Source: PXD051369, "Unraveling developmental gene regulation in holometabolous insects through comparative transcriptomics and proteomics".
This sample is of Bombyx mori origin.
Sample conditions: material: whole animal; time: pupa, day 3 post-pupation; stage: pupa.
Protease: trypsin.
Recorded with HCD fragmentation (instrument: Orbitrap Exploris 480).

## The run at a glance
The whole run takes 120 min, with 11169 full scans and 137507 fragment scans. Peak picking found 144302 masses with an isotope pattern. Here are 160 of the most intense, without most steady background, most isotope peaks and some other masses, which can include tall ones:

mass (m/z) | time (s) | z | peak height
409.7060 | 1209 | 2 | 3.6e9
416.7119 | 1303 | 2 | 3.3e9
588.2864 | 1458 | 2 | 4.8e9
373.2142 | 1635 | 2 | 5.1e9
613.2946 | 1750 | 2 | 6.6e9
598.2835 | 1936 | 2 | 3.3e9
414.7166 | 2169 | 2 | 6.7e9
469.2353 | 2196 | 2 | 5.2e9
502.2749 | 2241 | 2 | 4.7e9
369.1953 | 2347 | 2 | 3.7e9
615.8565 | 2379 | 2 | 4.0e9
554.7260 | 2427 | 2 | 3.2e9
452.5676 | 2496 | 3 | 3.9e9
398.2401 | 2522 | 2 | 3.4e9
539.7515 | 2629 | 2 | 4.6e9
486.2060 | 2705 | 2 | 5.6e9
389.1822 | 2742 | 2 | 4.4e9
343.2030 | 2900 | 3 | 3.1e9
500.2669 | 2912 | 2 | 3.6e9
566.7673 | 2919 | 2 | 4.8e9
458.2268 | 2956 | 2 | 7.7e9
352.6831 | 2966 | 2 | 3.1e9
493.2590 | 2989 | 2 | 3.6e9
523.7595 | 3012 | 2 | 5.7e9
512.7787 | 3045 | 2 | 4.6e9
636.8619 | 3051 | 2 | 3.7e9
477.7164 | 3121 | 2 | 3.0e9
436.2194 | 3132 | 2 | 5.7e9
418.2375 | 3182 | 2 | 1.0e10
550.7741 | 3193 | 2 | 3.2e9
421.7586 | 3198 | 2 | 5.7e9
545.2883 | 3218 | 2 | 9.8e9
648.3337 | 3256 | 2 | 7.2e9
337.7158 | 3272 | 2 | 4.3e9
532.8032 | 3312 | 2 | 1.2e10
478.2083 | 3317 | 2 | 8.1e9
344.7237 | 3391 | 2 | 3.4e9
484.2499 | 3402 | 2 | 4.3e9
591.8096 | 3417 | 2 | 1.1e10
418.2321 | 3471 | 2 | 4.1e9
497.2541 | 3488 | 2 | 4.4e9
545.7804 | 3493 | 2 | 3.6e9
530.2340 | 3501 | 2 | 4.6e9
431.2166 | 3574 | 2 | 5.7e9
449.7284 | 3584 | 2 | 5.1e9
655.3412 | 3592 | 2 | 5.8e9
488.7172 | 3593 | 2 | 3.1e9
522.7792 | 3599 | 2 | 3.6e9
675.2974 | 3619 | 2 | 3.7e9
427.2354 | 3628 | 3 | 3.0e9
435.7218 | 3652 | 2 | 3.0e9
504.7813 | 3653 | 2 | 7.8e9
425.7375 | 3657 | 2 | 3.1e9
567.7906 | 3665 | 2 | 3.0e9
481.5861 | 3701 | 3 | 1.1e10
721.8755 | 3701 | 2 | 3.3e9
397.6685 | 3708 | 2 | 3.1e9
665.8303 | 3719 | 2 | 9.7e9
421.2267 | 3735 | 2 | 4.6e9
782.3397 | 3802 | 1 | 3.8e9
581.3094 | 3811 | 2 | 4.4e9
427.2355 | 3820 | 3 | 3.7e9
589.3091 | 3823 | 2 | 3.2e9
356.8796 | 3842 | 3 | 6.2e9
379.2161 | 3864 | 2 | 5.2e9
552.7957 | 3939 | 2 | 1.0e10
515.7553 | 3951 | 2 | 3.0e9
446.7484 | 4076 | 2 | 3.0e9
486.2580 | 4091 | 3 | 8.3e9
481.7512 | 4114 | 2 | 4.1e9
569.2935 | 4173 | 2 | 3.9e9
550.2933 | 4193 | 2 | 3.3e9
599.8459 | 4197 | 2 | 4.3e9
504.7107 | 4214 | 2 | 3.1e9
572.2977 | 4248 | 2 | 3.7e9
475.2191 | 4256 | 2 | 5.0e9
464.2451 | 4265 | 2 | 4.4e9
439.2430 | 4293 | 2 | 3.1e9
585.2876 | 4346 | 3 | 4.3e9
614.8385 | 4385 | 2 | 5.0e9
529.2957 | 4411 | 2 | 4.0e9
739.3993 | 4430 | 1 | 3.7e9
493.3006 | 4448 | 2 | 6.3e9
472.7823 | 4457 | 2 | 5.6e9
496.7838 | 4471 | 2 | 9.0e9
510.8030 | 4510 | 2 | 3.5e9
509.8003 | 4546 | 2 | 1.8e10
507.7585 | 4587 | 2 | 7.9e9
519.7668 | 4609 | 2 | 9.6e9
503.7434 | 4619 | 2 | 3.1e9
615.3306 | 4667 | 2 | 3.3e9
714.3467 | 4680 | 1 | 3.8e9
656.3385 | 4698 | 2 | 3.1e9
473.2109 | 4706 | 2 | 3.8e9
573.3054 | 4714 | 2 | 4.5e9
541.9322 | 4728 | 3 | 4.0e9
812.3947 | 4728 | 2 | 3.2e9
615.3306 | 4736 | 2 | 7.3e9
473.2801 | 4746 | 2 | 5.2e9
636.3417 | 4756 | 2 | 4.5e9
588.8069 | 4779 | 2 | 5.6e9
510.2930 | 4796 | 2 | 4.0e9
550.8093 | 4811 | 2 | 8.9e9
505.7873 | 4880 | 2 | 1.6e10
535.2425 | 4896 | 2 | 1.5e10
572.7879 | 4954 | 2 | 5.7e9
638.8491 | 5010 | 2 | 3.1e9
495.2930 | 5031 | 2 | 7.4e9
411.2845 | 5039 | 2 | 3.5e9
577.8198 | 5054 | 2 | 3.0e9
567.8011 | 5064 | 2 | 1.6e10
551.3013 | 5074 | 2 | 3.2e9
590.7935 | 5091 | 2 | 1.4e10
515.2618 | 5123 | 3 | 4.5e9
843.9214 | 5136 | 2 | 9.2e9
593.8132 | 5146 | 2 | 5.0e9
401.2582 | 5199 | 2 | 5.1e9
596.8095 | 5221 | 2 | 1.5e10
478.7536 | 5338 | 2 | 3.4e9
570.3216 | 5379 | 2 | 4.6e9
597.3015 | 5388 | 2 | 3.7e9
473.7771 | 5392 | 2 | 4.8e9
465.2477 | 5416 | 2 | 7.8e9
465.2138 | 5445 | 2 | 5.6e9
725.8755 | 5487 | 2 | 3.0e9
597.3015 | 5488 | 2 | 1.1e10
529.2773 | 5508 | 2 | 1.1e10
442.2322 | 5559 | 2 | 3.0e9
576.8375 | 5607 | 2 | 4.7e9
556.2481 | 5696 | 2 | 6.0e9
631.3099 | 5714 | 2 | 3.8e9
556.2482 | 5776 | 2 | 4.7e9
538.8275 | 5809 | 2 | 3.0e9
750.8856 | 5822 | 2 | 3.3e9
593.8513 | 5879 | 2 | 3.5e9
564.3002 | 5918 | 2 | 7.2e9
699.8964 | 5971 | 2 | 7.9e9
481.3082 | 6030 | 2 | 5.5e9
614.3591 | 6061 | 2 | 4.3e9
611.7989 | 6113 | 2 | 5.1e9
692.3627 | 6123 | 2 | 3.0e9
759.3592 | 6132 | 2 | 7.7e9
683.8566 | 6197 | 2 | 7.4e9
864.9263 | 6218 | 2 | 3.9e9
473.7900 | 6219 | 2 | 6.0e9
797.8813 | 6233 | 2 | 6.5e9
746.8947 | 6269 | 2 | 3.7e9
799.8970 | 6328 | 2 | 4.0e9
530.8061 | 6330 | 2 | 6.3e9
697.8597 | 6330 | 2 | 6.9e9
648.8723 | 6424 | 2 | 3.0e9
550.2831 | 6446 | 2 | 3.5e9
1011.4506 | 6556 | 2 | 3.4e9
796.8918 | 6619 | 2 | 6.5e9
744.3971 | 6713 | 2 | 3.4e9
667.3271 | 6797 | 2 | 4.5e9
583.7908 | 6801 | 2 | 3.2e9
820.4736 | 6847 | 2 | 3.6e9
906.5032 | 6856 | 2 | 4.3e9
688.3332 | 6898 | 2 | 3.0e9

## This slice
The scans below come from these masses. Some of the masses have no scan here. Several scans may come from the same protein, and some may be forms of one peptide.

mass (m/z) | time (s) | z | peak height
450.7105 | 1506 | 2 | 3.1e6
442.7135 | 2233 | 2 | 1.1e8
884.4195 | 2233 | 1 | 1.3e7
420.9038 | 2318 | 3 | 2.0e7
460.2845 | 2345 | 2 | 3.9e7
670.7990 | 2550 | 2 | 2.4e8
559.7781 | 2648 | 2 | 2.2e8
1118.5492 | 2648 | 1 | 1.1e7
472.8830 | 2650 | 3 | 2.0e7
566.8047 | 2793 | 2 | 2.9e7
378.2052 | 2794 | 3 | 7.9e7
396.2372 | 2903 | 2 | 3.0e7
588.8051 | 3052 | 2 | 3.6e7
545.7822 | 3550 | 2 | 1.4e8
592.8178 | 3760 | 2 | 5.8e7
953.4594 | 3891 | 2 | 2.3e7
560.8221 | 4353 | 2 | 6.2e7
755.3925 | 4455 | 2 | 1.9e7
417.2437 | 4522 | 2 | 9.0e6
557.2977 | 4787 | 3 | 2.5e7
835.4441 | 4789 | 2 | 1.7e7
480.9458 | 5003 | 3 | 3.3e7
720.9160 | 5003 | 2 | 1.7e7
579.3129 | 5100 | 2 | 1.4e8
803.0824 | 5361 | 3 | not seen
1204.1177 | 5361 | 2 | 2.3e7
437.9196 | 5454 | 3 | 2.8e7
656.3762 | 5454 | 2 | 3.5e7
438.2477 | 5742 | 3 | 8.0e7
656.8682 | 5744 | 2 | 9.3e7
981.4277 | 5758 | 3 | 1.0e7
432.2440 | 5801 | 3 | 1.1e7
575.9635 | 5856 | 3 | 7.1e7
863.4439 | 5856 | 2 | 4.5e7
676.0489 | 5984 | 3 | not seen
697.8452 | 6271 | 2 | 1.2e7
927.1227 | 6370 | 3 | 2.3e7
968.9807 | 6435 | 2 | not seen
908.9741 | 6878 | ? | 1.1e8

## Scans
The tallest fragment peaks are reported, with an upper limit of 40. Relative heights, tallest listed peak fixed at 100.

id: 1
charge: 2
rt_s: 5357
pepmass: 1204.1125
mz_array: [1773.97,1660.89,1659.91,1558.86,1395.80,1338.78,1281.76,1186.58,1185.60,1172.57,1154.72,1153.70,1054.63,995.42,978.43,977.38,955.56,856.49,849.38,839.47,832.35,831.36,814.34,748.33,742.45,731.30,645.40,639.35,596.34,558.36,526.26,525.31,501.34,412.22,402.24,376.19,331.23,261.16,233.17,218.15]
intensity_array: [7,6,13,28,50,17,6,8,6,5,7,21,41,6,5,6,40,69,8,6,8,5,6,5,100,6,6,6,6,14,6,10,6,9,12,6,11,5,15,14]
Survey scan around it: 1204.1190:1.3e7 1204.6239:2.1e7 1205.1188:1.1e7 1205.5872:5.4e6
Top hit: FIDSGNNTYGGQVVVNPSGGLIAK (prob. 99%)
Peak labels: 218.15 -> y2; 233.17 -> a2; 261.16 -> b2; 331.23 -> y3; 376.19 -> b3; 501.34 -> y5; 525.31 -> PSGGLI internal; 558.36 -> y6; 645.40 -> y7; 731.30 -> b7-NH3; 742.45 -> y8; 748.33 -> b7; 831.36 -> b8-H2O; 832.35 -> b8-NH3; 839.47 -> y9-NH3; 849.38 -> b8; 856.49 -> y9; 955.56 -> y10; 995.42 -> b9-NH3; 1054.63 -> y11; 1153.70 -> y12; 1281.76 -> y13; 1338.78 -> y14; 1395.80 -> y15; 1558.86 -> y16; 1659.91 -> y17; 1773.97 -> y18

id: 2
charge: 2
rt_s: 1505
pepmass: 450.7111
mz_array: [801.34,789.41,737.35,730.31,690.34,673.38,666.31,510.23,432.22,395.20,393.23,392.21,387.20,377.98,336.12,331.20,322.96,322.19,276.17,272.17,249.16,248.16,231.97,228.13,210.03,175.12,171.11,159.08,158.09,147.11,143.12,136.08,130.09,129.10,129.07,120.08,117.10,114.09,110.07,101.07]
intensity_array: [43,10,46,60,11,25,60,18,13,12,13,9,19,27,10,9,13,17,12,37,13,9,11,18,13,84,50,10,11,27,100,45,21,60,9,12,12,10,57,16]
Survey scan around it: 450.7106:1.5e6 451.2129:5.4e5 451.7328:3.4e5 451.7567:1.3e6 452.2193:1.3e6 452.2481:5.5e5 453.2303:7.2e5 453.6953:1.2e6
Top hit: VAGYDM(+15.99)TK (prob. 99%)
Peak labels: 129.10 -> y1-H2O; 130.09 -> y1-NH3; 136.08 -> imm Y; 143.12 -> a2; 147.11 -> y1; 171.11 -> b2; 228.13 -> b3; 248.16 -> y2; 331.20 -> y3-CH4SO; 336.12 -> GYD internal; 395.20 -> y3; 510.23 -> y4; 666.31 -> y6-CH4SO; 730.31 -> y6; 737.35 -> y7-CH4SO; 801.34 -> y7

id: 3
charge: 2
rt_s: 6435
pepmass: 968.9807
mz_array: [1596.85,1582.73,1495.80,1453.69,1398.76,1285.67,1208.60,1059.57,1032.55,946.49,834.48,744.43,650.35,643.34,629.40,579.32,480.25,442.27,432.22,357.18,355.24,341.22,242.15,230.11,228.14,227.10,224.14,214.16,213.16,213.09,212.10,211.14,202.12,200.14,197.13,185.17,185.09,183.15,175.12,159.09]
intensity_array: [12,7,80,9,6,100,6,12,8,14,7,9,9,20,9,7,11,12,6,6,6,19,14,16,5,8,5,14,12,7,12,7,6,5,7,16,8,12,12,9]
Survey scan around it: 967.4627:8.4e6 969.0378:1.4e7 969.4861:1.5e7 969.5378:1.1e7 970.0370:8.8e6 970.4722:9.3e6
Top hit: QLIEGGMC(+57.02)DVALAVGFEK (prob. 90%)
Peak labels: 214.16 -> a2; 224.14 -> b2-H2O; 242.15 -> b2; 355.24 -> b3; 480.25 -> y4; 579.32 -> y5; 650.35 -> y6; 834.48 -> y8; 1208.60 -> y11; 1453.69 -> y14; 1582.73 -> y15
Probable co-eluting peptide: LVQTPIPEISDDEVLLR, charge 2, m/z 969.04; its peaks: 175.12 -> y1; 213.16 -> b2; 341.22 -> b3; 442.27 -> b4; 629.40 -> y5; 744.43 -> y6; 946.49 -> y8; 1059.57 -> y9; 1285.67 -> y11; 1398.76 -> y12; 1495.80 -> y13; 1596.85 -> y14

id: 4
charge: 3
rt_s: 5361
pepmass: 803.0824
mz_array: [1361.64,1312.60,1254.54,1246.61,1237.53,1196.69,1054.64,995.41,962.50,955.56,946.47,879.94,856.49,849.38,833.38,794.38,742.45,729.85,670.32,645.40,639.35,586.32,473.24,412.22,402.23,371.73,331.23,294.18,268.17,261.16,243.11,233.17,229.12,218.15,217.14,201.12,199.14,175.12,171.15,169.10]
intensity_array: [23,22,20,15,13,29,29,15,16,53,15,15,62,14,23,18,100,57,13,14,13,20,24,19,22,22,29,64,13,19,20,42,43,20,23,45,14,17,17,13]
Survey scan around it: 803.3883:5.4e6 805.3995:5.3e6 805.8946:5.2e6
Same neutral mass as scan 1, in a different charge state and at about the same time. The peaks in common include that scan's b2, b8, y2, y3, y7, y8, y9 and y10.
Top hit: FIDSGNNTYGGQVVVNPSGGLIAK (prob. 90%)
Peak labels: 171.15 -> VV-CO internal; 199.14 -> VV internal; 201.12 -> y2-NH3; 218.15 -> y2; 229.12 -> ID internal; 233.17 -> a2; 243.11 -> GGQ internal; 261.16 -> b2; 331.23 -> y3; 371.73 -> y8++; 412.22 -> PSGGL internal; 645.40 -> y7; 742.45 -> y8; 849.38 -> b8; 856.49 -> y9; 955.56 -> y10; 995.41 -> b9-NH3; 1254.54 -> b12

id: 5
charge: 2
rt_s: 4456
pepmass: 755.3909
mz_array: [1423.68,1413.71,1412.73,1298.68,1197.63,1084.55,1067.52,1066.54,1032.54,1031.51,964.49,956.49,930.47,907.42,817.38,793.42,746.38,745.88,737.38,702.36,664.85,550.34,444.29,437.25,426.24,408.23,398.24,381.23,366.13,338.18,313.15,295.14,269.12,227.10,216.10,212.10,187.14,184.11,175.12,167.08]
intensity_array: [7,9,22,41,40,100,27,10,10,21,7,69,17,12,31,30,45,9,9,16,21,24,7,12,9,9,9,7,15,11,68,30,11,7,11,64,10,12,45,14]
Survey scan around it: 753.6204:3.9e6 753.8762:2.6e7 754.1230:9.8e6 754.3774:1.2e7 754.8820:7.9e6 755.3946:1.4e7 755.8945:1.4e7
Top hit: PNTIQYQDIVYR (prob. 90%)
Peak labels: 175.12 -> y1; 184.11 -> a2; 212.10 -> b2; 216.10 -> NT internal; 295.14 -> b3-H2O; 313.15 -> b3; 338.18 -> y2; 398.24 -> a4; 408.23 -> b4-H2O; 426.24 -> b4; 437.25 -> y3; 550.34 -> y4; 746.38 -> precursor-H2O++; 793.42 -> y6; 956.49 -> y7; 1066.54 -> y8-H2O; 1067.52 -> y8-NH3; 1084.55 -> y8; 1197.63 -> y9; 1298.68 -> y10; 1412.73 -> y11

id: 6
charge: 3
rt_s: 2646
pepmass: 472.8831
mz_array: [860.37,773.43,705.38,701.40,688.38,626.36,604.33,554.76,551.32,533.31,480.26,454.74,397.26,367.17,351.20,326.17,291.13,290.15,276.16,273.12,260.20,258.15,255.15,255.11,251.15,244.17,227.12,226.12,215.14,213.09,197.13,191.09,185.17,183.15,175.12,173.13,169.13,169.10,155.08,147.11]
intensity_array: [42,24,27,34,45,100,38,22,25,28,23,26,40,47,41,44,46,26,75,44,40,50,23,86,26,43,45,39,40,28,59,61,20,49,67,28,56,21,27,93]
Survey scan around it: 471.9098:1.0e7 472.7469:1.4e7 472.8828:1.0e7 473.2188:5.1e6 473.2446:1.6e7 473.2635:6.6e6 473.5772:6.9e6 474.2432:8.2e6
Top hit: M(+15.99)APGALGGGHFDDR (prob. 60%)
Peak labels: 155.08 -> b2-CH4SO; 175.12 -> y1; 191.09 -> a2; 273.12 -> y2-NH3; 290.15 -> y2; 860.37 -> y8

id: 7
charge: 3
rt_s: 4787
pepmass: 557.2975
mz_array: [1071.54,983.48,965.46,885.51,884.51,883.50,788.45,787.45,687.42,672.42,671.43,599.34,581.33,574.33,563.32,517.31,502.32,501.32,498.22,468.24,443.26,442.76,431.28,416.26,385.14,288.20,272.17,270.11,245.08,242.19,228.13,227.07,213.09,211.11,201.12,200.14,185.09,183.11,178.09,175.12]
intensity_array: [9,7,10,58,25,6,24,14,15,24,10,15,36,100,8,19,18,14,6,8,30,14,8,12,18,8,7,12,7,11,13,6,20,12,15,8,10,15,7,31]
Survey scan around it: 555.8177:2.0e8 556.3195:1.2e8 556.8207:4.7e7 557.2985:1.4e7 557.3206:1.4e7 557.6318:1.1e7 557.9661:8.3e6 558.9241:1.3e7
Top hit: EDLKIPDGDLGTQLR (prob. 99%)
Peak labels: 175.12 -> y1; 185.09 -> PD-CO internal; 213.09 -> PD internal; 227.07 -> b2-H2O; 242.19 -> LK internal; 245.08 -> b2; 270.11 -> PDG internal; 288.20 -> y2; 385.14 -> PDGD internal; 416.26 -> y3; 468.24 -> b4-H2O; 498.22 -> PDGDL internal; 517.31 -> y4; 574.33 -> y5; 581.33 -> b5-H2O; 599.34 -> b5; 687.42 -> y6; 965.46 -> b9-H2O; 983.48 -> b9; 1071.54 -> y10

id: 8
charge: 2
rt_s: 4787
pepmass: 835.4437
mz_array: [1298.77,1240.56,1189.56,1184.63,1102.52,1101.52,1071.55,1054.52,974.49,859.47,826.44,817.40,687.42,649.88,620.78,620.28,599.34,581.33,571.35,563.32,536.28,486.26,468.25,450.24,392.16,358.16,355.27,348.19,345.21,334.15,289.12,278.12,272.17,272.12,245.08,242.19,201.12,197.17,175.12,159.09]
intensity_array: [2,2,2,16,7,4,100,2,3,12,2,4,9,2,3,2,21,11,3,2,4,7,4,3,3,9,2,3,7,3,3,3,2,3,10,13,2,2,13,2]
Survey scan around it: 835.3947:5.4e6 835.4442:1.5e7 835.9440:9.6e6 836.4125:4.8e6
Same neutral mass as scan 7, at another charge and at about the same time. The peaks in common include scan 7's b2, b5, y1, y6 and y10.
Top hit: EDLKIPDGDLGTQLR (prob. 99%)
Peak labels: 175.12 -> y1; 242.19 -> LK internal; 245.08 -> b2; 355.27 -> LKI internal; 358.16 -> b3; 468.25 -> b4-H2O; 486.26 -> b4; 536.28 -> y10++; 571.35 -> a5; 581.33 -> b5-H2O; 599.34 -> b5; 687.42 -> y6; 826.44 -> precursor-H2O++; 859.47 -> y8; 974.49 -> y9; 1054.52 -> y10-NH3; 1071.55 -> y10; 1184.63 -> y11

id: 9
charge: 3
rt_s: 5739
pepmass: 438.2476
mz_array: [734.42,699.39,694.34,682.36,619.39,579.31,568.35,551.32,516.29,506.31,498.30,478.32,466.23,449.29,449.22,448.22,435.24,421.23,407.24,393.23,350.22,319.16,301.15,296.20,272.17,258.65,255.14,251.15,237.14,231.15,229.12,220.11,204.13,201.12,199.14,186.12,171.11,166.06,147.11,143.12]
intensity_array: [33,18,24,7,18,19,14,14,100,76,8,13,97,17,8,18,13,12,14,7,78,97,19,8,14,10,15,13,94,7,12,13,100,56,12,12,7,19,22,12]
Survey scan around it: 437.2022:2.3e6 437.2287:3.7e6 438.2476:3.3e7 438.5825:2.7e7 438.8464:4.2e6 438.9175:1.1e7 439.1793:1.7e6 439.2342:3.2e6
Top hit: VHLVGIDIFN(+0.98)GK (prob. 99%)
Peak labels: 143.12 -> GI-CO internal; 147.11 -> y1; 171.11 -> GI internal; 186.12 -> y2-H2O; 201.12 -> ID-CO internal; 204.13 -> y2; 229.12 -> ID internal; 237.14 -> b2; 251.15 -> HL internal; 301.15 -> y3-H2O; 319.16 -> y3; 350.22 -> b3; 407.24 -> HLVG internal; 448.22 -> y4-H2O; 449.29 -> b4; 466.23 -> y4; 478.32 -> a5; 506.31 -> b5; 579.31 -> y5; 619.39 -> b6; 694.34 -> y6; 734.42 -> b7

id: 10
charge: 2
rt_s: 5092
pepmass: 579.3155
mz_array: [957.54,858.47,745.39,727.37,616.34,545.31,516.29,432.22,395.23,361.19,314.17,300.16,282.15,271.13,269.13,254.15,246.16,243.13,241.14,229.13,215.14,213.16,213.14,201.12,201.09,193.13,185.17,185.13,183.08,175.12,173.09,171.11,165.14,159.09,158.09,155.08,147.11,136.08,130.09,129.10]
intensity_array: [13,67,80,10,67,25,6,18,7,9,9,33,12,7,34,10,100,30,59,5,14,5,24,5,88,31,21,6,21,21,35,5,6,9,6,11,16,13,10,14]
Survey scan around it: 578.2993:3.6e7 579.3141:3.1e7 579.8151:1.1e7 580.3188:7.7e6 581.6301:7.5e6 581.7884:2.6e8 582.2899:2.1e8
Top hit: EAVLEALADAR (prob. 99%)
Peak labels: 158.09 -> y1-NH3; 171.11 -> AV internal; 173.09 -> a2; 175.12 -> y1; 183.08 -> b2-H2O; 185.13 -> AL internal; 185.17 -> VL-CO internal; 201.09 -> b2; 213.16 -> VL internal; 215.14 -> LE-CO internal; 229.13 -> y2-NH3; 243.13 -> LE internal; 246.16 -> y2; 282.15 -> b3-H2O; 300.16 -> b3; 314.17 -> LEA internal; 361.19 -> y3; 395.23 -> b4-H2O; 432.22 -> y4; 545.31 -> y5; 616.34 -> y6; 727.37 -> y7-H2O; 745.39 -> y7; 858.47 -> y8; 957.54 -> y9

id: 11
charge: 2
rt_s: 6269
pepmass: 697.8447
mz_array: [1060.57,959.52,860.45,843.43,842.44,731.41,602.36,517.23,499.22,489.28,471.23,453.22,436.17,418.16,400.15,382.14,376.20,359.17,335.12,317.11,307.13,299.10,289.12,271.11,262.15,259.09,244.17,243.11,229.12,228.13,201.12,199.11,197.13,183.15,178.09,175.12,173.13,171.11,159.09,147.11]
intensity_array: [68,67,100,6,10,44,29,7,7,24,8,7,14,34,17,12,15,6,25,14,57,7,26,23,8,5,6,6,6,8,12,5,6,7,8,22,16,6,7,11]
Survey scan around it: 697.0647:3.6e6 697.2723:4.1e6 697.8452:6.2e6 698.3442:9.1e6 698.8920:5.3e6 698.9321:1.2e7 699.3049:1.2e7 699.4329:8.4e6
Top hit: (+42.01)-EYTVEEILNSR (prob. 80%)
Peak labels: 173.13 -> TV-CO internal; 175.12 -> y1; 201.12 -> TV internal; 228.13 -> LN internal; 229.12 -> VE internal; 259.09 -> EE internal; 262.15 -> y2; 307.13 -> a2; 317.11 -> b2-H2O; 335.12 -> b2; 359.17 -> y3-NH3; 376.20 -> y3; 418.16 -> b3-H2O; 436.17 -> b3; 489.28 -> y4; 517.23 -> b4-H2O; 602.36 -> y5; 731.41 -> y6; 842.44 -> y7-H2O; 843.43 -> y7-NH3; 860.45 -> y7; 959.52 -> y8; 1060.57 -> y9

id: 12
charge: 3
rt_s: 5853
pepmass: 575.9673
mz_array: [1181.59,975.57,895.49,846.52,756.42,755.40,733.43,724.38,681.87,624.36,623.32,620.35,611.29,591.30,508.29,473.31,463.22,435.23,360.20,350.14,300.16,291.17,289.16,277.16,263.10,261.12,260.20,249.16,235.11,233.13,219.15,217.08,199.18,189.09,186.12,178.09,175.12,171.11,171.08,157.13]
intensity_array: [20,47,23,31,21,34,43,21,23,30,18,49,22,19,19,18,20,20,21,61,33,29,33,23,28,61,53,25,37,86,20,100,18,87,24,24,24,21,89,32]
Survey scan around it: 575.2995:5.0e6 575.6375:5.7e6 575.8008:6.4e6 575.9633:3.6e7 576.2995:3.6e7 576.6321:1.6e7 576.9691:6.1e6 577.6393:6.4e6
Top hit: TDFDSGKELLC(+57.02)TVLK (prob. 90%)
Peak labels: 189.09 -> a2; 217.08 -> b2; 260.20 -> y2; 350.14 -> FDS internal; 620.35 -> y5; 624.36 -> y11++; 681.87 -> y12++; 733.43 -> y6; 755.40 -> y13++; 846.52 -> y7; 975.57 -> y8

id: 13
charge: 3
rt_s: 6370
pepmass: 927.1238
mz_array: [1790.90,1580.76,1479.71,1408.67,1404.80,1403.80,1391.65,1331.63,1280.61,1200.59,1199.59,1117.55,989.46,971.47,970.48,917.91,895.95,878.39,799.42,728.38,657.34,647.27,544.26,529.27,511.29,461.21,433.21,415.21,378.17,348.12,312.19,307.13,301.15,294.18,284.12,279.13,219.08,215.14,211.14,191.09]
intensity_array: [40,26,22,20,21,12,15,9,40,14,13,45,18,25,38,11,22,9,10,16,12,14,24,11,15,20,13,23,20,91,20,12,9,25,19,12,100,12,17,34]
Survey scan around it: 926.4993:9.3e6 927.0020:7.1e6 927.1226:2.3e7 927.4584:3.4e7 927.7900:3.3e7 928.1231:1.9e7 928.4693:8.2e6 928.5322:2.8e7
Top hit: M(+15.99)AEIADLTGAPITAQYFGNAAIEHMK (prob. 99%)
Peak labels: 191.09 -> a2; 211.14 -> PI internal; 215.14 -> LT internal; 219.08 -> b2; 284.12 -> b3-CH4SO; 294.18 -> PIT-H2O internal; 301.15 -> TAQ internal; 312.19 -> PIT internal; 348.12 -> b3; 415.21 -> y3; 433.21 -> a4; 461.21 -> b4; 511.29 -> PITAQ internal; 544.26 -> y4; 647.27 -> b6; 657.34 -> y5; 728.38 -> y6; 799.42 -> y7; 895.95 -> y16++; 970.48 -> y9; 989.46 -> b10; 1117.55 -> y10; 1199.59 -> b12; 1200.59 -> b12 isotope; 1280.61 -> y11; 1391.65 -> y12-NH3; 1408.67 -> y12; 1479.71 -> y13; 1580.76 -> y14; 1790.90 -> y16

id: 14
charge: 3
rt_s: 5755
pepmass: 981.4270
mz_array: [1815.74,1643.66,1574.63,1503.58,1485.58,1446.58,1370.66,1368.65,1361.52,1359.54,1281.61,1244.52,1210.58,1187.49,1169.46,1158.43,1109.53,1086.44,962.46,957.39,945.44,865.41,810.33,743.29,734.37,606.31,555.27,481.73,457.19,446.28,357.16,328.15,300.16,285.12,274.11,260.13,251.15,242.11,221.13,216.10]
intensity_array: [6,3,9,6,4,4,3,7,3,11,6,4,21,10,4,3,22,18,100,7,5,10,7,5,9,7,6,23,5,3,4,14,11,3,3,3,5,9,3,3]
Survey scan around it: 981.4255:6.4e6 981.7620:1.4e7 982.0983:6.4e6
Top hit: (+42.01)-GDIEDTHFETGDSGASATFPMQC(+57.02)SALR (prob. 99%)
Peak labels: 216.10 -> SGA internal; 274.11 -> TGD internal; 300.16 -> a3; 328.15 -> b3; 357.16 -> PMQ internal; 446.28 -> y4; 457.19 -> b4; 481.73 -> y8++; 555.27 -> y9++; 606.31 -> y5; 734.37 -> y6; 743.29 -> b14-H2O++; 810.33 -> b7; 865.41 -> y7; 945.44 -> y8-NH3; 957.39 -> b8; 962.46 -> y8; 1086.44 -> b9; 1109.53 -> y9; 1187.49 -> b10; 1210.58 -> y10; 1244.52 -> b11; 1281.61 -> y11; 1359.54 -> b12; 1368.65 -> y12; 1446.58 -> b13; 1485.58 -> b14-H2O; 1503.58 -> b14; 1574.63 -> b15; 1643.66 -> b16-H2O; 1815.74 -> b18-H2O

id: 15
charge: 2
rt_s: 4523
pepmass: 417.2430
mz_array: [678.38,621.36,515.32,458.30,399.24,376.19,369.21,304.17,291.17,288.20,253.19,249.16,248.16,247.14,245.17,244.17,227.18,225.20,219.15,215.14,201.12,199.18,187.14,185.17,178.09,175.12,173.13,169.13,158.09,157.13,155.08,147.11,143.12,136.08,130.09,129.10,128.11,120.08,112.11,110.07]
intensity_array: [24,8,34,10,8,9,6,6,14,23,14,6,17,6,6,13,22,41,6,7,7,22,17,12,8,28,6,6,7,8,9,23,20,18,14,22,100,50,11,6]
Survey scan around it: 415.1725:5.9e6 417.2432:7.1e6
Top hit: (+42.01)-IYGPLTK (prob. 90%)
Peak labels: 128.11 -> a1; 129.10 -> y1-H2O; 130.09 -> y1-NH3; 136.08 -> imm Y; 147.11 -> y1; 248.16 -> y2; 249.16 -> y5-H2O++; 291.17 -> a2; 369.21 -> GPLT internal; 376.19 -> b3; 458.30 -> y4; 515.32 -> y5; 678.38 -> y6

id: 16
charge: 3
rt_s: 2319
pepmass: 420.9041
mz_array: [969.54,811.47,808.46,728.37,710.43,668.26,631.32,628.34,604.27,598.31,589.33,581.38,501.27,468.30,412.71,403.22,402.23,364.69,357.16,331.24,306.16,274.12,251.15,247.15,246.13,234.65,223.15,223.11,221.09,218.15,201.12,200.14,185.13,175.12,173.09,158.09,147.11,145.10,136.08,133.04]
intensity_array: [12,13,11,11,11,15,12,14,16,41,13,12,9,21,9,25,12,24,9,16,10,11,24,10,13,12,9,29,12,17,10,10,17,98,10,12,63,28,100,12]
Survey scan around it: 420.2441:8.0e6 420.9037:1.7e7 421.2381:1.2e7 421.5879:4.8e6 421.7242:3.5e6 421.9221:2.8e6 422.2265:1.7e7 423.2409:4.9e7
Top hit: KYGTTELHLAK (prob. 99%)
Peak labels: 136.08 -> imm Y; 147.11 -> y1; 200.14 -> y2-H2O; 201.12 -> y2-NH3; 218.15 -> y2; 234.65 -> y4++; 331.24 -> y3; 468.30 -> y4; 581.38 -> y5; 710.43 -> y6; 811.47 -> y7; 969.54 -> y9

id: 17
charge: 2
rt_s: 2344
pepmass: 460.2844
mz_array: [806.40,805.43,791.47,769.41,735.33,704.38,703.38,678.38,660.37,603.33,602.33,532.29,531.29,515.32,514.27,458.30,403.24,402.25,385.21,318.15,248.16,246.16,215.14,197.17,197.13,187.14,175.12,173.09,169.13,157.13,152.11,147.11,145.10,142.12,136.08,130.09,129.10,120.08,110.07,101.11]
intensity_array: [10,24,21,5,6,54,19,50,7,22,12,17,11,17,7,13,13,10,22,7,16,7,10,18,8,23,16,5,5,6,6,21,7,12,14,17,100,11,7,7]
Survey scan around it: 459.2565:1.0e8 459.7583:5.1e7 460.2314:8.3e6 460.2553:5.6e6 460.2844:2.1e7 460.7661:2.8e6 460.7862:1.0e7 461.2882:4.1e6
Compared with scan 15, the neutral mass is about 86.08 Da heavier. The peaks in common include scan 15's y1, y2, y4, y5 and y6.
Top hit: KIYGPLTK (prob. 99%)
Peak labels: 101.11 -> a1; 129.10 -> y1-H2O; 130.09 -> y1-NH3; 136.08 -> imm Y; 147.11 -> y1; 248.16 -> y2; 318.15 -> YGP internal; 458.30 -> y4; 515.32 -> y5; 660.37 -> y6-H2O; 678.38 -> y6; 791.47 -> y7
Probable co-eluting peptide: LTTAELNR, charge 2, m/z 459.26; its peaks: 175.12 -> y1; 215.14 -> b2; 402.25 -> y3; 531.29 -> y4; 602.33 -> y5; 703.38 -> y6

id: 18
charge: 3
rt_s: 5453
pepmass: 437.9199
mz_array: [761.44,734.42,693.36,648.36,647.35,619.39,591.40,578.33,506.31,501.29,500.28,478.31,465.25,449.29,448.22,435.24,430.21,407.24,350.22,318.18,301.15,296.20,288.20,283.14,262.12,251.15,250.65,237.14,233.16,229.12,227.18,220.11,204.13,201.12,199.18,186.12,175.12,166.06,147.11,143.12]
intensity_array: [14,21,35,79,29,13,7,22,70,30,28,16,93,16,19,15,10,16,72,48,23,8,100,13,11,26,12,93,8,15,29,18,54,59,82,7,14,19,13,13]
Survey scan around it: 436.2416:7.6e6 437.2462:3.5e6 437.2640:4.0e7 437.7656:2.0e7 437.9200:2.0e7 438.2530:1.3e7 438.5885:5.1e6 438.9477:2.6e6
Relative to scan 9, this peptide measures about 0.98 Da lighter. Recurring here: scan 9's b2, b3, b4, b5, b6, b7, y1 and y2. Shifted by that mass: that scan's y3 to 318.18, y4 to 465.25, y5 to 578.33, y6 to 693.36.
Top hit: VHLVGIDIFNGK (prob. 99%)
Peak labels: 147.11 -> y1; 186.12 -> y2-H2O; 201.12 -> ID-CO internal; 204.13 -> y2; 229.12 -> ID internal; 237.14 -> b2; 262.12 -> FN internal; 301.15 -> y3-NH3; 318.18 -> y3; 350.22 -> b3; 407.24 -> HLVG internal; 448.22 -> y4-NH3; 449.29 -> b4; 465.25 -> y4; 478.31 -> a5; 506.31 -> b5; 578.33 -> y5; 591.40 -> a6; 619.39 -> b6; 693.36 -> y6; 734.42 -> b7

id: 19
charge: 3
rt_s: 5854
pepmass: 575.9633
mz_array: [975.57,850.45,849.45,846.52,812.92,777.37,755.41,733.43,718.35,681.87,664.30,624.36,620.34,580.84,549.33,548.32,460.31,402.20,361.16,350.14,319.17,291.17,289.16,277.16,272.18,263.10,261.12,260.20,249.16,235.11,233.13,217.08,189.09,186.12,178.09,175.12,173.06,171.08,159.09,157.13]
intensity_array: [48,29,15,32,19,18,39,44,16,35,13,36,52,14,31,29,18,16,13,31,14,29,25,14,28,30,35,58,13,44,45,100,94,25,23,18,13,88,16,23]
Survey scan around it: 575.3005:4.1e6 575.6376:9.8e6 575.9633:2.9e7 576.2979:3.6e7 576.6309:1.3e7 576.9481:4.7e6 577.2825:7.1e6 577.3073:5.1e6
Same precursor as scan 12 and at about the same time. Shared peaks include that scan's y2, y5, y6, y7, y8, y11++, y12++ and y13++.
Top hit: TDFDSGKELLC(+57.02)TVLK (prob. 99%)
Peak labels: 186.12 -> GK internal; 189.09 -> a2; 217.08 -> b2; 235.11 -> DF-CO internal; 260.20 -> y2; 263.10 -> DF internal; 350.14 -> FDS internal; 361.16 -> C(+57.02)TV internal; 460.31 -> y4; 580.84 -> y10++; 620.34 -> y5; 624.36 -> y11++; 681.87 -> y12++; 733.43 -> y6; 755.41 -> y13++; 812.92 -> y14++; 846.52 -> y7; 975.57 -> y8

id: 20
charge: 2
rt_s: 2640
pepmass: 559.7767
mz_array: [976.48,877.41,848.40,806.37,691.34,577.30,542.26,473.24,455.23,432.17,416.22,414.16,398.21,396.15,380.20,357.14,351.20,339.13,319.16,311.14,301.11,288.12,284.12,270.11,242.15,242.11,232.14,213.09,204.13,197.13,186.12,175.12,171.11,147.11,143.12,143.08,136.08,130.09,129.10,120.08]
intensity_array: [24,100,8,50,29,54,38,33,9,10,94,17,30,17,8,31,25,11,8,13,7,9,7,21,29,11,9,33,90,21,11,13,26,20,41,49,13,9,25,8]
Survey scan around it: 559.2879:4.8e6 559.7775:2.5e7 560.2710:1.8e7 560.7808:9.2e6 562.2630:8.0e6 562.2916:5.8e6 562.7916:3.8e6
Top hit: AAVADNPEGFK (prob. 98%)
Peak labels: 120.08 -> imm F; 129.10 -> y1-H2O; 130.09 -> y1-NH3; 143.08 -> b2; 143.12 -> AV-CO internal; 147.11 -> y1; 171.11 -> AV internal; 242.15 -> b3; 284.12 -> PEG internal; 301.11 -> ADN internal; 351.20 -> y3; 542.26 -> b6; 577.30 -> y5; 691.34 -> y6; 806.37 -> y7; 877.41 -> y8; 976.48 -> y9

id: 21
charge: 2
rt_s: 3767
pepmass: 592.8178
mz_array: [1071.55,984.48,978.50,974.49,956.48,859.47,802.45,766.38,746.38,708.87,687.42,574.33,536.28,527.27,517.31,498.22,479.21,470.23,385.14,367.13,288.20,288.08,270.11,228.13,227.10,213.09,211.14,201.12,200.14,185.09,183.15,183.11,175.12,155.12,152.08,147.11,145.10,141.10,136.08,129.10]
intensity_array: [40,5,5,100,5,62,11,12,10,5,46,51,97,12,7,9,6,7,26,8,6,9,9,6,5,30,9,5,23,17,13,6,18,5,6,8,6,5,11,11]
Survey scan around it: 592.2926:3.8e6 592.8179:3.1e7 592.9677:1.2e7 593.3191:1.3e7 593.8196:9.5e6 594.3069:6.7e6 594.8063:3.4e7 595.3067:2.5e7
Against scan 7, this peptide measures about 485.25 Da lighter. Recurring here: that scan's y1, y2, y4, y5, y6 and y10. Shifted by that mass: scan 7's b9 to 498.22 (b5 here).
Top hit: IPDGDLGTQLR (prob. 99%)
Peak labels: 175.12 -> y1; 183.15 -> a2; 185.09 -> PD-CO internal; 211.14 -> b2; 213.09 -> PD internal; 270.11 -> PDG internal; 288.08 -> DGD internal; 288.20 -> y2; 385.14 -> PDGD internal; 470.23 -> a5; 498.22 -> b5; 517.31 -> y4; 527.27 -> y10-H2O++; 536.28 -> y10++; 574.33 -> y5; 687.42 -> y6; 802.45 -> y7; 859.47 -> y8; 956.48 -> y9-H2O; 974.49 -> y9; 1071.55 -> y10

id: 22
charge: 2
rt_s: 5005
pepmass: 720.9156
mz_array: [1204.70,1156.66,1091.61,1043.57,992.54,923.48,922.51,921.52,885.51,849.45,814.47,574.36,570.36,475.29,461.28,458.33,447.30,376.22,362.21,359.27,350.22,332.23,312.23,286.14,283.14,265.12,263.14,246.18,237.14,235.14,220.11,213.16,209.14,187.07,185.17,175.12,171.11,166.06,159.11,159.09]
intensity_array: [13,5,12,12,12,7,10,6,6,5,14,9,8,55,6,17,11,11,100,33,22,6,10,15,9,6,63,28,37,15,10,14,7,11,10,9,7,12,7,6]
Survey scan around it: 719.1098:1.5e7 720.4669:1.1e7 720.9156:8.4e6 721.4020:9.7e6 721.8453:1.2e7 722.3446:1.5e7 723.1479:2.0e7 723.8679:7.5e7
Relative to scan 9, this peptide measures about 128.10 Da heavier. Recurring here: that scan's b2 and b3. Shifted by that mass: scan 9's y2 to 332.23 (y3 here).
Top hit: VHLVGIDIFN(+0.98)GKK (prob. 60%)
Peak labels: 209.14 -> a2; 237.14 -> b2; 332.23 -> y3; 350.22 -> b3; 992.54 -> y9; 1091.61 -> y10; 1204.70 -> y11

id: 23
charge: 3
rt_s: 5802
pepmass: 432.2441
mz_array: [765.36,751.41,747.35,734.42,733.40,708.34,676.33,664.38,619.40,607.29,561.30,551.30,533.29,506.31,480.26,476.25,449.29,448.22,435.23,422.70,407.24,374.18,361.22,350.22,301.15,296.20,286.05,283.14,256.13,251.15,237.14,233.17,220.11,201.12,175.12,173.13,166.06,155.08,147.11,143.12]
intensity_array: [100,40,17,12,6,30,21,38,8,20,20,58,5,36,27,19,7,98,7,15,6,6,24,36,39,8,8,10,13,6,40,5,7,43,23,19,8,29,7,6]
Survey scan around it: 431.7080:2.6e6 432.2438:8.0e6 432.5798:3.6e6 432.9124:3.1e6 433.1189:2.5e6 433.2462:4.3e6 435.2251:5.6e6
Relative to scan 18, this peptide measures about 17.03 Da lighter. The peaks in common include scan 18's b2, b3, b4, b5, b6, b7 and y1. Shifted by that mass: that scan's y3 to 301.15, y4 to 448.22, y5 to 561.30, y6 to 676.33.
Top hit: VHLVGIDIFN(-17.03)GK (prob. 75%)
Peak labels: 147.11 -> y1; 237.14 -> b2; 283.14 -> y3-H2O; 301.15 -> y3; 350.22 -> b3; 407.24 -> HLVG internal; 448.22 -> y4; 449.29 -> b4; 506.31 -> b5; 561.30 -> y5; 619.40 -> b6; 676.33 -> y6; 734.42 -> b7

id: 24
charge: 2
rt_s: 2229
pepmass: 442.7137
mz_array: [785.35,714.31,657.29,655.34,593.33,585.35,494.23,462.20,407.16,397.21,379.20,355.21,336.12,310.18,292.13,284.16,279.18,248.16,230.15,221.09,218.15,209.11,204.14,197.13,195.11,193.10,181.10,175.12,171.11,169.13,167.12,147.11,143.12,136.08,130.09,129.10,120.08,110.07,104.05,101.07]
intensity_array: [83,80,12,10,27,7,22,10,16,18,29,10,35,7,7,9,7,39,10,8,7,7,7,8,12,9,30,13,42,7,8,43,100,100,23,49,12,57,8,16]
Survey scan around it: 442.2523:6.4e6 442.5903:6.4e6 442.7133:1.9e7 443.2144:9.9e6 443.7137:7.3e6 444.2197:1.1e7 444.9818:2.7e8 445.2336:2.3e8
Against scan 2, this peptide measures about 15.99 Da lighter. Shared peaks include that scan's b2, y1 and y2. Moved by the same mass: scan 2's y3 to 379.20, y4 to 494.23, y6 to 714.31, y7 to 785.35.
Top hit: VAGYDMTK (prob. 99%)
Peak labels: 104.05 -> imm M; 129.10 -> y1-H2O; 130.09 -> y1-NH3; 136.08 -> imm Y; 143.12 -> a2; 147.11 -> y1; 171.11 -> b2; 193.10 -> GY-CO internal; 221.09 -> GY internal; 230.15 -> y2-H2O; 248.16 -> y2; 292.13 -> AGY internal; 336.12 -> GYD internal; 379.20 -> y3; 407.16 -> AGYD internal; 494.23 -> y4; 657.29 -> y5; 714.31 -> y6; 785.35 -> y7

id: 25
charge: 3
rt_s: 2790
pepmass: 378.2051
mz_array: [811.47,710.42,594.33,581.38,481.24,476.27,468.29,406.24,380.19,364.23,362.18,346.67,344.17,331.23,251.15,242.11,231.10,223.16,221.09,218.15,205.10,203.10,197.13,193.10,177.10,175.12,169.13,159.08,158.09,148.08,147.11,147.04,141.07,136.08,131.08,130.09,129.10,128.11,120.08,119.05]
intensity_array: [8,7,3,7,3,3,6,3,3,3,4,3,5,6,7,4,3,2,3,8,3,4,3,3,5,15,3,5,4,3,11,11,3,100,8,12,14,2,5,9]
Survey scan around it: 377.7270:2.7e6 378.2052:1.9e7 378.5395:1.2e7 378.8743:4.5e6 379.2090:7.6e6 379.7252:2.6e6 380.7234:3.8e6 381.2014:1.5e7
Compared with scan 16, this peptide measures about 128.10 Da lighter. The peaks in common include that scan's y1, y2, y3, y4, y5, y6 and y7.
Top hit: YGTTELHLAK (prob. 99%)
Peak labels: 129.10 -> y1-H2O; 130.09 -> y1-NH3; 131.08 -> GT-CO internal; 136.08 -> imm Y; 141.07 -> GT-H2O internal; 147.11 -> y1; 159.08 -> GT internal; 193.10 -> a2; 203.10 -> TT internal; 218.15 -> y2; 221.09 -> b2; 223.16 -> LH-CO internal; 231.10 -> TE internal; 251.15 -> LH internal; 331.23 -> y3; 362.18 -> ELH-H2O internal; 364.23 -> LHL internal; 380.19 -> ELH internal; 406.24 -> y7++; 468.29 -> y4; 476.27 -> y9-H2O++; 481.24 -> TELH internal; 581.38 -> y5; 710.42 -> y6; 811.47 -> y7

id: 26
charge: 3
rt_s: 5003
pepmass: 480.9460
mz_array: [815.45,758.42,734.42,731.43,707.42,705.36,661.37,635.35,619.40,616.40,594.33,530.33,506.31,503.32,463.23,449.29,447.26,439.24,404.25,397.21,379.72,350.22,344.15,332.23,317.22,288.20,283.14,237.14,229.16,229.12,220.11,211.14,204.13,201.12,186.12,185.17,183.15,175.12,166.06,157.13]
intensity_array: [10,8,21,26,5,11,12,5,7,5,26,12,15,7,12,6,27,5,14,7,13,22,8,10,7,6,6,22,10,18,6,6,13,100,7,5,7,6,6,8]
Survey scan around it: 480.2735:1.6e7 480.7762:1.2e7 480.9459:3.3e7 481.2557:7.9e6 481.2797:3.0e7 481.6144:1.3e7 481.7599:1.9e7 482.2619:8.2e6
Relative to scan 9, this peptide measures about 128.10 Da heavier. The peaks in common include scan 9's b2, b3, b4, b5, b6 and b7. Moved by the same mass: that scan's y2 to 332.23 (y3 here), y3 to 447.26 (y4 here), y4 to 594.33 (y5 here), y5 to 707.42 (y6 here).
Top hit: VHLVGIDIFN(+0.98)GKK (prob. 95%)
Peak labels: 237.14 -> b2; 332.23 -> y3; 350.22 -> b3; 447.26 -> y4; 449.29 -> b4; 506.31 -> b5; 594.33 -> y5; 619.40 -> b6; 707.42 -> y6; 734.42 -> b7

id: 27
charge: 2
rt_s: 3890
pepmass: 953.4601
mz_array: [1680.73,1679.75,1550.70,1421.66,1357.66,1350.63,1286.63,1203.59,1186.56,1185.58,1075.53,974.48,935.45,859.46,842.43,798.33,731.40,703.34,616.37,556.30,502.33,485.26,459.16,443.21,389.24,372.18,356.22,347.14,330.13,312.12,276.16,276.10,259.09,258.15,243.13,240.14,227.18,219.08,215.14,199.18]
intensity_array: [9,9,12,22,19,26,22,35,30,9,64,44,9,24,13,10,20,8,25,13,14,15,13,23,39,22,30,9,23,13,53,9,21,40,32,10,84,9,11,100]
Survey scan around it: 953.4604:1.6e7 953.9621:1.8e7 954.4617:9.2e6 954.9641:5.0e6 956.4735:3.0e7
Top hit: ILEEAM(+15.99)QTDQDNLIEK (prob. 99%)
Peak labels: 199.18 -> a2; 215.14 -> LE-CO internal; 219.08 -> AM(+15.99) internal; 227.18 -> b2; 243.13 -> LE internal; 258.15 -> y2-H2O; 259.09 -> EE internal; 276.10 -> M(+15.99)Q internal; 276.16 -> y2; 312.12 -> EEA-H2O internal; 330.13 -> EEA internal; 347.14 -> AM(+15.99)Q internal; 356.22 -> b3; 372.18 -> LEE internal; 389.24 -> y3; 443.21 -> LEEA internal; 485.26 -> b4; 502.33 -> y4; 556.30 -> b5; 616.37 -> y5; 703.34 -> b6; 731.40 -> y6; 842.43 -> y7-NH3; 859.46 -> y7; 974.48 -> y8; 1075.53 -> y9; 1185.58 -> y10-H2O; 1186.56 -> y10-NH3; 1203.59 -> y10; 1286.63 -> y11-CH4SO; 1350.63 -> y11; 1357.66 -> y12-CH4SO; 1421.66 -> y12; 1550.70 -> y13; 1679.75 -> y14

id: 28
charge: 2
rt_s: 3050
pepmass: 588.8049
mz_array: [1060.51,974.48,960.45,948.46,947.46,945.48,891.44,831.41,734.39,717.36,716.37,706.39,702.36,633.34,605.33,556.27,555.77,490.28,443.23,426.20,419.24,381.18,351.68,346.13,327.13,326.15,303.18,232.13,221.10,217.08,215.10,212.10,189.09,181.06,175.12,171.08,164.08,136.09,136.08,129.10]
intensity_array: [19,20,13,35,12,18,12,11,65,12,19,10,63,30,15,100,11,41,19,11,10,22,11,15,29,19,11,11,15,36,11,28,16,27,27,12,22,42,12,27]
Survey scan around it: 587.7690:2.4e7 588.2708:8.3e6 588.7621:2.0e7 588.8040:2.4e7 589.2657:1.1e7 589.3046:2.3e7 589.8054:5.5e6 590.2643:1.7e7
Top hit: KGFSNVTPNNV (prob. 85%)
Peak labels: 215.10 -> y2-NH3; 232.13 -> y2; 326.15 -> PNN internal; 426.20 -> y4-NH3; 443.23 -> y4; 633.34 -> b6; 706.39 -> a7; 716.37 -> b7-H2O; 717.36 -> b7-NH3; 734.39 -> b7; 945.48 -> b9

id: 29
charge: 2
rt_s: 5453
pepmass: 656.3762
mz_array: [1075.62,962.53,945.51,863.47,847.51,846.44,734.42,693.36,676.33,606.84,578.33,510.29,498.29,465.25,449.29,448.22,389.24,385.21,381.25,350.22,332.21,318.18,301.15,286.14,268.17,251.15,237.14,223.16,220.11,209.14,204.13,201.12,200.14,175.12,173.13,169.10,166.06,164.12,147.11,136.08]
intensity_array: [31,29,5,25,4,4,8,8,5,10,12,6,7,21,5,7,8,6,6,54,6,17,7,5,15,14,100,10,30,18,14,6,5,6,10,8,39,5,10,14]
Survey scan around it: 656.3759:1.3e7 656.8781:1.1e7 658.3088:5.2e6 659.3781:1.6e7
The same neutral mass as scan 18, at another charge and at about the same time. Recurring here: that scan's b4, b7, y1, y2, y3, y4, y5 and y6.
Top hit: VHLVGIDIFNGK (prob. 99%)
Peak labels: 147.11 -> y1; 204.13 -> y2; 209.14 -> a2; 223.16 -> HL-CO internal; 237.14 -> b2; 251.15 -> HL internal; 286.14 -> GID internal; 301.15 -> y3-NH3; 318.18 -> y3; 332.21 -> b3-H2O; 350.22 -> b3; 385.21 -> VGID internal; 448.22 -> y4-NH3; 449.29 -> b4; 465.25 -> y4; 578.33 -> y5; 606.84 -> y11++; 676.33 -> y6-NH3; 693.36 -> y6; 734.42 -> b7; 846.44 -> y8-NH3; 847.51 -> b8; 863.47 -> y8; 945.51 -> y9-NH3; 962.53 -> y9; 1075.62 -> y10

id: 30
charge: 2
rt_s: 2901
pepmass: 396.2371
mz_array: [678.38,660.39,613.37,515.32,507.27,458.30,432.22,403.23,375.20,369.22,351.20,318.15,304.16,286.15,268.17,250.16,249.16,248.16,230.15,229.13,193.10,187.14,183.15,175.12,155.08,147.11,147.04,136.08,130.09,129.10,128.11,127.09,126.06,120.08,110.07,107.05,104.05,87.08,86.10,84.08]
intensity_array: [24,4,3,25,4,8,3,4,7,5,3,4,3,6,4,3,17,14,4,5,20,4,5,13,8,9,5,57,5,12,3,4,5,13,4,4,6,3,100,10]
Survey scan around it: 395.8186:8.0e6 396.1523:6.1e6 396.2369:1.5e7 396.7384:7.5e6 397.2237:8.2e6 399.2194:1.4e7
Compared with scan 15, the neutral mass is about 42.01 Da lighter. The peaks in common include scan 15's y1, y2, y4, y5 and y6.
Top hit: IYGPLTK (prob. 99%)
Peak labels: 84.08 -> imm K-NH3; 86.10 -> imm L/I; 127.09 -> GP-CO internal; 129.10 -> y1-H2O; 130.09 -> y1-NH3; 136.08 -> imm Y; 147.11 -> y1; 155.08 -> GP internal; 230.15 -> y2-H2O; 248.16 -> y2; 249.16 -> a2; 268.17 -> GPL internal; 318.15 -> YGP internal; 369.22 -> GPLT internal; 458.30 -> y4; 515.32 -> y5; 678.38 -> y6

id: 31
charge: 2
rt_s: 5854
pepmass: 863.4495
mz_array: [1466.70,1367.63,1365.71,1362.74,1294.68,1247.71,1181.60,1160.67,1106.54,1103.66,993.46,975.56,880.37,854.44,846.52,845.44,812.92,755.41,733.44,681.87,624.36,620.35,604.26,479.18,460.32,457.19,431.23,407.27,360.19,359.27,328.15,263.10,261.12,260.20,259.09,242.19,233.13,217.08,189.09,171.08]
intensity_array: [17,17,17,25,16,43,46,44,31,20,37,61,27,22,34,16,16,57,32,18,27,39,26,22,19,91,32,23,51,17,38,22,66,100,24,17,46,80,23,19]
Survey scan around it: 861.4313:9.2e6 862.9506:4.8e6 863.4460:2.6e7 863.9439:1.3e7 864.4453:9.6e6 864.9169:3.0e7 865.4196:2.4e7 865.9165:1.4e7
Same neutral mass as scan 12, at another charge and at about the same time. The peaks in common include that scan's y2, y5, y6, y7, y8, y11++, y12++ and y13++.
Top hit: TDFDSGKELLC(+57.02)TVLK (prob. 90%)
Peak labels: 189.09 -> a2; 217.08 -> b2; 242.19 -> y2-H2O; 260.20 -> y2; 263.10 -> DF internal; 359.27 -> y3; 460.32 -> y4; 479.18 -> b4; 620.35 -> y5; 624.36 -> y11++; 681.87 -> y12++; 733.44 -> y6; 755.41 -> y13++; 812.92 -> y14++; 846.52 -> y7; 854.44 -> precursor-H2O++; 880.37 -> b8; 975.56 -> y8; 993.46 -> b9; 1103.66 -> y9; 1106.54 -> b10; 1160.67 -> y10; 1247.71 -> y11; 1362.74 -> y12; 1367.63 -> b12; 1466.70 -> b13

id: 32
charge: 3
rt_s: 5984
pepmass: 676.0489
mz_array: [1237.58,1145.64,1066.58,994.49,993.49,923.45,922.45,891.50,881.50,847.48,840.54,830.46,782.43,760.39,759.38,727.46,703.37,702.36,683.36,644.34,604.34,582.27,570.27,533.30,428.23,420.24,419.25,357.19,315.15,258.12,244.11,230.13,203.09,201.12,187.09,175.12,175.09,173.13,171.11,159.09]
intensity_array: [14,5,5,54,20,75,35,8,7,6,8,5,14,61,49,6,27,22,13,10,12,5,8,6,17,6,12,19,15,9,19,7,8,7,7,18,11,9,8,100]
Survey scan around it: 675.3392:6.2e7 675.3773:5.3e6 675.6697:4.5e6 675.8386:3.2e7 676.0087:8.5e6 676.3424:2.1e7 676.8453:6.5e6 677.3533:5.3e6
Top hit: IALQHNLGLGGAVVITMYR (prob. 90%)
Peak labels: 175.12 -> y1; 570.27 -> y4; 683.36 -> y5; 782.43 -> y6; 830.46 -> b8-NH3; 847.48 -> b8; 881.50 -> y7; 1066.58 -> y10; 1145.64 -> b12
Probable co-eluting peptide: IGWAYGPADLMR, charge 2, m/z 675.34; its peaks: 171.11 -> b2; 357.19 -> b3; 419.25 -> y3; 428.23 -> b4; 702.36 -> y6; 759.38 -> y7; 922.45 -> y8; 993.49 -> y9

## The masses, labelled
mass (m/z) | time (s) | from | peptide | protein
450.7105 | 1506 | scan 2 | VAGYDM(+15.99)TK | SCPx
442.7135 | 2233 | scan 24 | VAGYDMTK | SCPx
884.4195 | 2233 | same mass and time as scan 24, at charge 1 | VAGYDMTK | SCPx
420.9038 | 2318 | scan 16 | KYGTTELHLAK | SCPx
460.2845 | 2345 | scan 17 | KIYGPLTK | SCPx
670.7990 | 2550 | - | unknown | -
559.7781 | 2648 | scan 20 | AAVADNPEGFK | SCPx
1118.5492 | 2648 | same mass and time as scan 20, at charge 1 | AAVADNPEGFK | SCPx
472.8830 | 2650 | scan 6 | M(+15.99)APGALGGGHFDDR (uncertain) | SCPx, if the peptide is right
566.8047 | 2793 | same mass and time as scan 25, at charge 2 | YGTTELHLAK | SCPx
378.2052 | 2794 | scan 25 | YGTTELHLAK | SCPx
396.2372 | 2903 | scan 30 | IYGPLTK | SCPx
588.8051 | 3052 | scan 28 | KGFSNVTPNNV | SCPx
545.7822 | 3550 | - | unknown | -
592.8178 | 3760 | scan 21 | IPDGDLGTQLR | eIF5A
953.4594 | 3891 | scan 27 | ILEEAM(+15.99)QTDQDNLIEK | SCPx
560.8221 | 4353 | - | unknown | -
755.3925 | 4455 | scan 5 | PNTIQYQDIVYR | -
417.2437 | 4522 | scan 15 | (+42.01)-IYGPLTK | SCPx
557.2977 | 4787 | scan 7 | EDLKIPDGDLGTQLR | eIF5A
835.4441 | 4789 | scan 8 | EDLKIPDGDLGTQLR | eIF5A
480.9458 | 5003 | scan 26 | VHLVGIDIFN(+0.98)GKK | eIF5A
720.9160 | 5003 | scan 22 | VHLVGIDIFN(+0.98)GKK (uncertain) | eIF5A, if the peptide is right
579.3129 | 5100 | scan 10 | EAVLEALADAR | SCPx
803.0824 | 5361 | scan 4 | FIDSGNNTYGGQVVVNPSGGLIAK | SCPx
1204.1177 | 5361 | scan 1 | FIDSGNNTYGGQVVVNPSGGLIAK | SCPx
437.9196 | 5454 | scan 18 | VHLVGIDIFNGK | eIF5A
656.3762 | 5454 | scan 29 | VHLVGIDIFNGK | eIF5A
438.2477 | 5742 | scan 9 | VHLVGIDIFN(+0.98)GK | eIF5A
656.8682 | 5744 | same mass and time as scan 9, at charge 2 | VHLVGIDIFN(+0.98)GK | eIF5A
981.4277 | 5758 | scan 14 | (+42.01)-GDIEDTHFETGDSGASATFPMQC(+57.02)SALR | eIF5A
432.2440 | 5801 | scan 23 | VHLVGIDIFN(-17.03)GK (uncertain) | eIF5A, if the peptide is right
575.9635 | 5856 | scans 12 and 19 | TDFDSGKELLC(+57.02)TVLK | eIF5A
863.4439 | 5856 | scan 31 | TDFDSGKELLC(+57.02)TVLK | eIF5A
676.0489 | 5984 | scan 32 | IALQHNLGLGGAVVITMYR | SCPx
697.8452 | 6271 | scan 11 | (+42.01)-EYTVEEILNSR (uncertain) | SCPx, if the peptide is right
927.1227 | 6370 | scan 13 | M(+15.99)AEIADLTGAPITAQYFGNAAIEHMK | SCPx
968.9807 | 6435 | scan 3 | QLIEGGMC(+57.02)DVALAVGFEK | SCPx
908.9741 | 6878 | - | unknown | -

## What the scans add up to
- Scans 1, 2, 3, 4, 10, 13, 15, 16, 17, 20, 24, 25, 27, 28, 30 and 32: 13 peptides of Sterol carrier protein 2 (SCPx, Q2QAJ8). These scans cover residues 30-40, 94-111, 136-172, 203-210, 264-271, 319-342, 375-415 and 422-437 of its 536 residues. Scans 6 and 11 may belong here too.
- Scans 7, 8, 9, 12, 14, 18, 19, 21, 26, 29 and 31: 6 peptides of Eukaryotic translation initiation factor 5A (eIF5A, Q4F863). These scans cover residues 2-28, 58-70 and 113-142 of its 160 residues. Scans 22 and 23 may belong here too.